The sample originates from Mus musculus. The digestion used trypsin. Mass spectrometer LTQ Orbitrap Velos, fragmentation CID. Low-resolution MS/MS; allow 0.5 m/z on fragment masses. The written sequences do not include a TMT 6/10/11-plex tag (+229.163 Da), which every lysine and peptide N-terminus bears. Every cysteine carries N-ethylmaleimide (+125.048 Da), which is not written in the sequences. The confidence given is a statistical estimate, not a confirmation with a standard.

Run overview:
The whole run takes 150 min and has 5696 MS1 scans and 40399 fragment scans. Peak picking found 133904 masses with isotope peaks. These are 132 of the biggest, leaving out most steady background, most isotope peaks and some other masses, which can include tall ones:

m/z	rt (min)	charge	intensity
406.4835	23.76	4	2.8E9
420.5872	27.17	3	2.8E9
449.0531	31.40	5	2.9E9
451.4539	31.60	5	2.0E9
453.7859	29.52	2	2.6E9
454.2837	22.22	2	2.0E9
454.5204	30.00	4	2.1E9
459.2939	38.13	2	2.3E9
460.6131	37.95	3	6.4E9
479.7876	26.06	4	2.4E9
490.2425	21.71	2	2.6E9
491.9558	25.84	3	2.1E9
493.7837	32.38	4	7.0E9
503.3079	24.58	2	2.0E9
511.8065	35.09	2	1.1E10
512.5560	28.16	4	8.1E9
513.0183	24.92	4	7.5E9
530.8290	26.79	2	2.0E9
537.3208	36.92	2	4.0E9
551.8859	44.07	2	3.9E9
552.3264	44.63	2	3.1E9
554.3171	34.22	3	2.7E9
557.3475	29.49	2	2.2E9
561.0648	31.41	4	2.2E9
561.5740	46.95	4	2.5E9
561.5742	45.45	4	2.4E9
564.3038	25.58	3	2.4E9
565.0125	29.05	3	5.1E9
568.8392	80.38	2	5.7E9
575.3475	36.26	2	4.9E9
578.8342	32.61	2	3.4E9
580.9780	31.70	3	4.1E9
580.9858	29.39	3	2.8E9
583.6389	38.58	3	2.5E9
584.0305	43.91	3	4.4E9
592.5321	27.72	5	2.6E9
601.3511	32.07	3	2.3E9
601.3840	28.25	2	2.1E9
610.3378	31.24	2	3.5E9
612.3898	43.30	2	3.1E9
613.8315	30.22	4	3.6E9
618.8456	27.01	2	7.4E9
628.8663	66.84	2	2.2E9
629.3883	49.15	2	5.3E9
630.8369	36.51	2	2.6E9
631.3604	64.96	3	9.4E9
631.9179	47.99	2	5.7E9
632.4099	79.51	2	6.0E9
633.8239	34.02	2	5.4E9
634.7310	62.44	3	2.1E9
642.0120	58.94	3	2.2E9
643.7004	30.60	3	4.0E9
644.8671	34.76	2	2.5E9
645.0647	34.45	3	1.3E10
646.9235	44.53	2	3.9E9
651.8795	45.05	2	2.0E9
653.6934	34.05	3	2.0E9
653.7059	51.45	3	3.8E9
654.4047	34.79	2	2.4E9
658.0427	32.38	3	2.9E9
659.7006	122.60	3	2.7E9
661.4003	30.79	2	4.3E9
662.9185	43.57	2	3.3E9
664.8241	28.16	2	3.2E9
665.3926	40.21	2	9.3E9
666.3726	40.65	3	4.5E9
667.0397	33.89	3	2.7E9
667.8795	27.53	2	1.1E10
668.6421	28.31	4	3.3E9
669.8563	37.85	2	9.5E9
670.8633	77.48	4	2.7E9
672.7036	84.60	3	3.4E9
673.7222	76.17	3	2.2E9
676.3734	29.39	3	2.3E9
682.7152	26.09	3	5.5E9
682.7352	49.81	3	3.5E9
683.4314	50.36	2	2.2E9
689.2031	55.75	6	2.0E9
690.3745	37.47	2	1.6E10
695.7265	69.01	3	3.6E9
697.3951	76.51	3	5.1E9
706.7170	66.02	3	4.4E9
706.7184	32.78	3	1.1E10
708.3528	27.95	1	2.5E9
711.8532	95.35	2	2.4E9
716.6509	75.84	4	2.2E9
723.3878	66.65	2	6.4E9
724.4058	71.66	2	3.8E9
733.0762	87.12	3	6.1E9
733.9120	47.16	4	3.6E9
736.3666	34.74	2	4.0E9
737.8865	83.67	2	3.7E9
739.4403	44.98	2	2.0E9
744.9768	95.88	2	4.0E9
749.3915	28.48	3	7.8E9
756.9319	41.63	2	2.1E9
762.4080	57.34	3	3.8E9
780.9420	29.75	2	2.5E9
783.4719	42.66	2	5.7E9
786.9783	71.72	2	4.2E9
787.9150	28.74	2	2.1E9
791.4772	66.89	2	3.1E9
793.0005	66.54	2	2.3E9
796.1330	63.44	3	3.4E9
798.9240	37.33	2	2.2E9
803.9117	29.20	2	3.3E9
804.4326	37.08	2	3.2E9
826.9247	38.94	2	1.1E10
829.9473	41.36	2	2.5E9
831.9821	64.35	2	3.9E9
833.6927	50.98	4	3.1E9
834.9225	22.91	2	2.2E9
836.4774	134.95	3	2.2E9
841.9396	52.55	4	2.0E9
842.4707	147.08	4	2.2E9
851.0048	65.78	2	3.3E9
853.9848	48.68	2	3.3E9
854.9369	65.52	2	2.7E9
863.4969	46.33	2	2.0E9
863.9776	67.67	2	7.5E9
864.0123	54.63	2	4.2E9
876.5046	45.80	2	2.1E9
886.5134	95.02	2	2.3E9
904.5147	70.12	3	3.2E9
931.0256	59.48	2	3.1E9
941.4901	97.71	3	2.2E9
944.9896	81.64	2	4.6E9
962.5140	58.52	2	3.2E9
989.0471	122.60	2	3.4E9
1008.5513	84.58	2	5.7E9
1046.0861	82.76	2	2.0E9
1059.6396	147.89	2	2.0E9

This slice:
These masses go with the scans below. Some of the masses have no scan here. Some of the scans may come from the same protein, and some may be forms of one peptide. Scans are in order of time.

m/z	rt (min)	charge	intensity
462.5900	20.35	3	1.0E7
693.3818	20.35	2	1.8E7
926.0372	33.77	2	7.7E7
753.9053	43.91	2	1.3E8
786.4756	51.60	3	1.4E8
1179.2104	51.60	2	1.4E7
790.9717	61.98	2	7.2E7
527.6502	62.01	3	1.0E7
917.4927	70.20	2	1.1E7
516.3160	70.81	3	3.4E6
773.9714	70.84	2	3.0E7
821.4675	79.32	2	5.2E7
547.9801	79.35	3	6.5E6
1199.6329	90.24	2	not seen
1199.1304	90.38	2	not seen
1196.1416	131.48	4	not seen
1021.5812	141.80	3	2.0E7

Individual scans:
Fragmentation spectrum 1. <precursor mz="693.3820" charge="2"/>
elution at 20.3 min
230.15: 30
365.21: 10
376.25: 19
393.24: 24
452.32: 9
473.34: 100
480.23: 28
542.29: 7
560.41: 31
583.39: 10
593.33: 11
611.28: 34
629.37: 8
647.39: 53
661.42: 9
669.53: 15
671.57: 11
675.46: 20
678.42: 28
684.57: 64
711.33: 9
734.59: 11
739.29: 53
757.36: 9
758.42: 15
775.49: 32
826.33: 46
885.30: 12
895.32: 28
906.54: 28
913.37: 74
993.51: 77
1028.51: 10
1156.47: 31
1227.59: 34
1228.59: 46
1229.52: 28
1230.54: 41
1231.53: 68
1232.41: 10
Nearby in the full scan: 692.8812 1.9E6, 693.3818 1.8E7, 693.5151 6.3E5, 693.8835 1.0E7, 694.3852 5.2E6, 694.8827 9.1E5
Leading candidate: YSMQSSPK (confidence 0.99)
Fragment assignments:
- a1, 365.21
- y1, 376.25
- b1, 393.24
- a2, 452.32
- y2, 473.34
- b2, 480.23
- y3-H2O, 542.29
- y3, 560.41
- a3, 583.39
- b3-H2O, 593.33
- b3, 611.28
- y4-H2O, 629.37
- y4, 647.39
- p-H2O(2+), 684.57
- a4, 711.33
- b4, 739.29
- y5-H2O, 757.36
- y5-NH3, 758.42
- y5, 775.49
- b5, 826.33
- b6-H2O, 895.32
- y6, 906.54
- b6, 913.37
- y7, 993.51

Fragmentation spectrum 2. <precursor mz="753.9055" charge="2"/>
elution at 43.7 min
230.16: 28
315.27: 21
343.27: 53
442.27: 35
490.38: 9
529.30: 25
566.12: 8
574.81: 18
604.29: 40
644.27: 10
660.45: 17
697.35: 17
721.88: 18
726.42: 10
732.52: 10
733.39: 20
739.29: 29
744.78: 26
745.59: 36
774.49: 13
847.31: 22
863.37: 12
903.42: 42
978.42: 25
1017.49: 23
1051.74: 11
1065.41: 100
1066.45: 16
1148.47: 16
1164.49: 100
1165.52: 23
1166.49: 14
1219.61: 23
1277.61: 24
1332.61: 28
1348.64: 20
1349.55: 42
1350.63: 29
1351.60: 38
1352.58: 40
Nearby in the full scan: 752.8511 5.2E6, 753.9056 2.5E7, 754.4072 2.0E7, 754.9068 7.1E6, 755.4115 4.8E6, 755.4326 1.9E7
Leading candidate: IVSMNENMALR (confidence 0.99)
Fragment assignments:
- a1, 315.27
- b1, 343.27
- b2, 442.27
- y4, 490.38
- b3, 529.30
- y5, 604.29
- b4, 660.45
- y6, 733.39
- p-H2O(2+), 744.78
- b5, 774.49
- y7, 847.31
- b6, 903.42
- y8, 978.42
- b7, 1017.49
- y9, 1065.41
- y9 iso1, 1066.45
- b8, 1148.47
- y10, 1164.49
- y10 iso1, 1165.52
- b9, 1219.61
- b10, 1332.61

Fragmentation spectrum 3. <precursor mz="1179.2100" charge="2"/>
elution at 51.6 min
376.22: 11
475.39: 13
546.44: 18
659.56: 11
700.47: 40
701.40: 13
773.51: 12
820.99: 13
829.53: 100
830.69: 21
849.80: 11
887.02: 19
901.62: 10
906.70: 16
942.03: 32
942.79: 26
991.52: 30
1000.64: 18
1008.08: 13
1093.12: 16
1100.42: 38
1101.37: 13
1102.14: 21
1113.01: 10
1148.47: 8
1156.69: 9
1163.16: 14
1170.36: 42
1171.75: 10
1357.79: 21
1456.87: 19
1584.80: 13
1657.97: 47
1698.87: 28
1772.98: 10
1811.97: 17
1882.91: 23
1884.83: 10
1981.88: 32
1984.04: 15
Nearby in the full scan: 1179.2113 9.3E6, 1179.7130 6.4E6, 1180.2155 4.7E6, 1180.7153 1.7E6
Leading candidate: LLEDKNGEVQNLAVK (confidence 0.99)
Fragment assignments:
- y1, 376.22
- y2, 475.39
- y3, 546.44
- y4, 659.56
- b4, 700.47
- b4 iso1, 701.40
- y5, 773.51
- y11(2+), 829.53
- y12(2+), 887.02
- y6, 901.62
- b12(2+), 906.70
- b13(2+), 942.03
- b14(2+), 991.52
- y7, 1000.64
- y14(2+), 1008.08
- p-H2O(2+), 1170.36
- b6, 1171.75
- b8, 1357.79
- b9, 1456.87
- b10, 1584.80
- y11, 1657.97
- b11, 1698.87
- y12, 1772.98
- b12, 1811.97
- b13, 1882.91
- b14, 1981.88

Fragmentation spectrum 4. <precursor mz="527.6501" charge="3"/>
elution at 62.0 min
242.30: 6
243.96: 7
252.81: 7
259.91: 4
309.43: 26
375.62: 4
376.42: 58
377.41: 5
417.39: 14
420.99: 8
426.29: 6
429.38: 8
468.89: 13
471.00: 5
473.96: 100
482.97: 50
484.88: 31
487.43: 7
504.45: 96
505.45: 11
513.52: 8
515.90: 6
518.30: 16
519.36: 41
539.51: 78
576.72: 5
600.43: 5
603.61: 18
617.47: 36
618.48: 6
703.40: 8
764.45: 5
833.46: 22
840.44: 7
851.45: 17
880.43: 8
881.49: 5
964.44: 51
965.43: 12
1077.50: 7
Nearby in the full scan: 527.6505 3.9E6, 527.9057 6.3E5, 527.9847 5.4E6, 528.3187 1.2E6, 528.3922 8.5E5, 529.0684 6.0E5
Leading candidate: ELYESILQK (confidence 0.99)
Fragment assignments:
- y2(2+), 252.81
- y3(2+), 309.43
- y1, 376.42
- y1 iso1, 377.41
- b5-H2O(2+), 417.39
- b5(2+), 426.29
- y6(2+), 473.96
- b6(2+), 482.97
- y2-NH3, 487.43
- y2, 504.45
- y2 iso1, 505.45
- b7(2+), 539.51
- y3-NH3, 600.43
- b8(2+), 603.61
- y3, 617.47
- y3 iso1, 618.48
- b4, 764.45
- b5-H2O, 833.46
- b5, 851.45
- b6, 964.44
- b6 iso1, 965.43
- b7, 1077.50

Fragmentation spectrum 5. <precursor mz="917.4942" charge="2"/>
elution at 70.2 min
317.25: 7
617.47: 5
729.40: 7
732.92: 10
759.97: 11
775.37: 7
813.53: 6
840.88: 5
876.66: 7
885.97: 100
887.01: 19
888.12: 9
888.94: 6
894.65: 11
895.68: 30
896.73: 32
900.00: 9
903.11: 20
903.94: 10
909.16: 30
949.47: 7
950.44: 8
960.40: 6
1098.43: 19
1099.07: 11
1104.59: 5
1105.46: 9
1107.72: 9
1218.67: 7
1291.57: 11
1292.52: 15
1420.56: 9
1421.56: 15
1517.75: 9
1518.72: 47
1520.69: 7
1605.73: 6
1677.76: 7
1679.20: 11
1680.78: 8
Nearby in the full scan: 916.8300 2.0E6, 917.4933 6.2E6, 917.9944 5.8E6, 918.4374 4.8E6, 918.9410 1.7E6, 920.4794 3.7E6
Leading candidate: SPEGQFTQLMTLPR (confidence 0.90)
Fragment assignments:
- b1, 317.25
- y5, 617.47
- b8, 1104.59
- y11, 1291.57
- y12, 1420.56
- a11, 1421.56
- y13, 1517.75

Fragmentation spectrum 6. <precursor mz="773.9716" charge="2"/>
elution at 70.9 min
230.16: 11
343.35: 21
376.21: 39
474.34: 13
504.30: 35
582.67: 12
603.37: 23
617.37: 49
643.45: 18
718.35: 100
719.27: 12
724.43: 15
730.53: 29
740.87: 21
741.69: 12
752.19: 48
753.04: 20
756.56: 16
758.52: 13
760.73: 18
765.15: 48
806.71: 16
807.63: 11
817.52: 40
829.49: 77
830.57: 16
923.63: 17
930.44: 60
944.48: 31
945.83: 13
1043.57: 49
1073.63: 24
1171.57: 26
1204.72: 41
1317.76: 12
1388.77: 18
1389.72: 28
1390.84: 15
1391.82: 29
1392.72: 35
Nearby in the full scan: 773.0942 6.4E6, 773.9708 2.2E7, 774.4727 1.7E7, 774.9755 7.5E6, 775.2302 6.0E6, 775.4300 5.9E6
Leading candidate: LMEDVLIQK (confidence 0.99)
Fragment assignments:
- b1, 343.35
- y1, 376.21
- b2, 474.34
- y2, 504.30
- b3, 603.37
- y3, 617.37
- b4, 718.35
- b4 iso1, 719.27
- y4, 730.53
- p-H2O(2+), 765.15
- b5, 817.52
- y5, 829.49
- y5 iso1, 830.57
- b6, 930.44
- y6, 944.48
- b7, 1043.57
- y7, 1073.63
- b8, 1171.57
- y8, 1204.72

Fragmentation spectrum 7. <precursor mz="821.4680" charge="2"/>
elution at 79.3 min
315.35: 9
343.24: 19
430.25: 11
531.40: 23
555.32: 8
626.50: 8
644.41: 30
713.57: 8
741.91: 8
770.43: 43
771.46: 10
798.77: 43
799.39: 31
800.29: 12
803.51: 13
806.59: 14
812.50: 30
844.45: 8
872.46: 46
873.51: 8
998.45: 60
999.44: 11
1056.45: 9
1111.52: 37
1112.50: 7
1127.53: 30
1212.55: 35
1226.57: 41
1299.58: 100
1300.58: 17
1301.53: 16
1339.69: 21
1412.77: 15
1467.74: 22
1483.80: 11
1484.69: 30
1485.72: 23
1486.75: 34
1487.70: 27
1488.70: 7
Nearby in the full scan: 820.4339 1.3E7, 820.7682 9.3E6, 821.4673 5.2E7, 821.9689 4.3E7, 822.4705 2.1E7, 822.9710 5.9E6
Leading candidate: LSTLCPSAVLQR (confidence 0.99)
Fragment assignments:
- a1, 315.35
- b1, 343.24
- b2, 430.25
- b3, 531.40
- b4-H2O, 626.50
- b4, 644.41
- y7, 770.43
- y7 iso1, 771.46
- p-H2O(2+), 812.50
- a5, 844.45
- b5, 872.46
- b5 iso1, 873.51
- y8, 998.45
- y8 iso1, 999.44
- b7, 1056.45
- y9, 1111.52
- y9 iso1, 1112.50
- b8, 1127.53
- y10, 1212.55
- b9, 1226.57
- y11, 1299.58
- y11 iso1, 1300.58
- b10, 1339.69
- b11, 1467.74

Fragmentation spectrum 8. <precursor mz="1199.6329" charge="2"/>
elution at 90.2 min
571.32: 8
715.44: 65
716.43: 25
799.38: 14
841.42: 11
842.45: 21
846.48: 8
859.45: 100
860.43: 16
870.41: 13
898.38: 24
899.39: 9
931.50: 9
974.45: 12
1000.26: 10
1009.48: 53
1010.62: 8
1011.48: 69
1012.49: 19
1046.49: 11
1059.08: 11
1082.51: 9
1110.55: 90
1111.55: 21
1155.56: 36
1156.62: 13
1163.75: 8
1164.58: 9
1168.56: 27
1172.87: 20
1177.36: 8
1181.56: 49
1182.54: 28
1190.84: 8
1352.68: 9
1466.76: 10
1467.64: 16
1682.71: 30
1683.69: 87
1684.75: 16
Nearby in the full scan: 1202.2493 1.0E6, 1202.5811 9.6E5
Leading candidate: LYGGVCYAGIDTDPELK picked at isotope +1 (confidence 0.75)
Fragment assignments:
- y8-H2O(2+), 571.32
- y4, 715.44
- y4 iso1, 716.43
- y6, 931.50
- y7, 1046.49
- a7, 1082.51
- b7, 1110.55
- b7 iso1, 1111.55
- b8-H2O, 1163.75
- b8, 1181.56
- b8 iso1, 1182.54
- b11, 1466.76
- b13, 1682.71

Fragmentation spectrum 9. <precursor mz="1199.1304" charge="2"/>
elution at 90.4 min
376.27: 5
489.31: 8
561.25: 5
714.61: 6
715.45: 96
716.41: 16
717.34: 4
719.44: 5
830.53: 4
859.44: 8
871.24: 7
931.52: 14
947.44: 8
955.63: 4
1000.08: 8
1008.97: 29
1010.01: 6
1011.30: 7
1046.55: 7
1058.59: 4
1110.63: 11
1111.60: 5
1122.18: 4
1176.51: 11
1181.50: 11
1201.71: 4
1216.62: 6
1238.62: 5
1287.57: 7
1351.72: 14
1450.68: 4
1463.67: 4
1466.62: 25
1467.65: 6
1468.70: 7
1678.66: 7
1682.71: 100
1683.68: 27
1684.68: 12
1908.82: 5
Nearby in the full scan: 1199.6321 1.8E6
Leading candidate: LYGGVCYAGIDTDPELK (confidence 0.99)
Fragment assignments:
- y1, 376.27
- y2, 489.31
- y4, 715.45
- y4 iso1, 716.41
- b5, 719.44
- y5, 830.53
- y6, 931.52
- b6, 947.44
- y7, 1046.55
- b7, 1110.63
- b7 iso1, 1111.60
- b8, 1181.50
- y9, 1216.62
- b9, 1238.62
- y10, 1287.57
- b10, 1351.72
- y11, 1450.68
- b11, 1466.62
- b11 iso1, 1467.65
- y12, 1678.66
- b13, 1682.71
- b13 iso1, 1683.68
- b15, 1908.82

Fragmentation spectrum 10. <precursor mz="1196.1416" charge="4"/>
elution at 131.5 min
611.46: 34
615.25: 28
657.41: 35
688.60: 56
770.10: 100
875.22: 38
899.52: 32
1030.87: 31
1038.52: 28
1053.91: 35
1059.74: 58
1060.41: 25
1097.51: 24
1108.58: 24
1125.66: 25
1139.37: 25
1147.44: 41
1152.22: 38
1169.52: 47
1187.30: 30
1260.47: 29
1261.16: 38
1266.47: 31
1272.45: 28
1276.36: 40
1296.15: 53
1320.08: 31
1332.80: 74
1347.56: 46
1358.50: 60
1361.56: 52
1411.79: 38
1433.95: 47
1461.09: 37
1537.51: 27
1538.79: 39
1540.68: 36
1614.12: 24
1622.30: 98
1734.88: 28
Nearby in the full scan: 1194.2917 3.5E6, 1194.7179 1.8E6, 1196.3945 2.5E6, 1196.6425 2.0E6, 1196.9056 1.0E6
Leading candidate: LKDVGGEAFYPLLEDDQSNLPHSNSNNELSAAATLPLIIR picked at isotope +1 (confidence 0.65); LKDVGGEAFYPLLEDDQSN(deam)LPHSNSNNELSAAATLPLIIR (confidence 0.10)
The 1 Da shift has two readings: isotope or deamidation.
Fragment assignments (top candidate):
- y5, 611.46
- b8(2+), 615.25
- b9(2+), 688.60
- b10(2+), 770.10
- b12(2+), 875.22
- y10, 1038.52
- b15(2+), 1053.91
- y20(2+), 1059.74
- y11-NH3, 1108.58
- y11, 1125.66
- b37(3+), 1461.09
- b10, 1538.79
- y30(2+), 1622.30

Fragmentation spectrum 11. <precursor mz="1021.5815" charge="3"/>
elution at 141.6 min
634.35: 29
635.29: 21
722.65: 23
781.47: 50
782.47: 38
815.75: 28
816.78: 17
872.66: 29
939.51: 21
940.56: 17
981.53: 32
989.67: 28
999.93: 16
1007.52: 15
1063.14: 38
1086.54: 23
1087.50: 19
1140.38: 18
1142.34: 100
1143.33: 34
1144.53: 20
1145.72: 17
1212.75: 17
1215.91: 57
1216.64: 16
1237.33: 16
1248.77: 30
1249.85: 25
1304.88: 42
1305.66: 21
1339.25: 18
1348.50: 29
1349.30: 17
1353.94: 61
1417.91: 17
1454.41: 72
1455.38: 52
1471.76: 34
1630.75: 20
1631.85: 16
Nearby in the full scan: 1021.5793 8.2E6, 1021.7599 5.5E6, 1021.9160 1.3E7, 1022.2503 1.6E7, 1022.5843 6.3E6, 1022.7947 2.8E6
Leading candidate: QYLFPETLVIGEKFPMAAISPPR (confidence 0.90)
Fragment assignments:
- b3, 634.35
- y11(2+), 722.65
- b4, 781.47
- y13(2+), 815.75
- y9, 939.51
- b6, 1007.52
- y10, 1086.54
- y10 iso1, 1087.50
- b20-NH3(2+) or b20-H2O(2+), 1339.25

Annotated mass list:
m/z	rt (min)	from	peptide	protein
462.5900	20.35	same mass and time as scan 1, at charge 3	YSMQSSPK	Ctsd
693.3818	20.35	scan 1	YSMQSSPK	Ctsd
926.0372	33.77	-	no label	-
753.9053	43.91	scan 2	IVSMNENMALR	Tamm41
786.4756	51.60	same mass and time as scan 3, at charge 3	LLEDKNGEVQNLAVK	Cand1
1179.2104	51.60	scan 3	LLEDKNGEVQNLAVK	Cand1
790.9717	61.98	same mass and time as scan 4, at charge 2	ELYESILQK	Tamm41
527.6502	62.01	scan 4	ELYESILQK	Tamm41
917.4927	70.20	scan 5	SPEGQFTQLMTLPR	Tamm41
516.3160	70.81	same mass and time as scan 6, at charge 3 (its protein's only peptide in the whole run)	LMEDVLIQK	Cercam (rests on one peptide)
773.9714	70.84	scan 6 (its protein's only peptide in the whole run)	LMEDVLIQK	Cercam (rests on one peptide)
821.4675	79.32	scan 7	LSTLCPSAVLQR	Cand1
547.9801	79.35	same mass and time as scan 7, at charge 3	LSTLCPSAVLQR	Cand1
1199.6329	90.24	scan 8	LYGGVCYAGIDTDPELK picked at isotope +1 (uncertain)	Cpeb2 (or a close relative), if the peptide is right
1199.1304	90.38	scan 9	LYGGVCYAGIDTDPELK	Cpeb2 (or a close relative)
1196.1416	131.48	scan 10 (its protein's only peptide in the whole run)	LKDVGGEAFYPLLEDDQSNLPHSNSNNELSAAATLPLIIR picked at isotope +1 (uncertain)	Tbck, if the peptide is right (rests on one peptide)
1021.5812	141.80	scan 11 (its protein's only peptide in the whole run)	QYLFPETLVIGEKFPMAAISPPR	Mgat2 (rests on one peptide)

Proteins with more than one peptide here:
- Scans 2, 4 and 5: 3 peptides of Phosphatidate cytidylyltransferase, mitochondrial (Tamm41, Q3TUH1). These scans cover residues 140-150, 214-222 and 240-253 of its 337 residues.
- Scans 3 and 7: 2 peptides of Cullin-associated NEDD8-dissociated protein 1 (Cand1, Q6ZQ38). These scans cover residues 56-70 and 1130-1141 of its 1230 residues.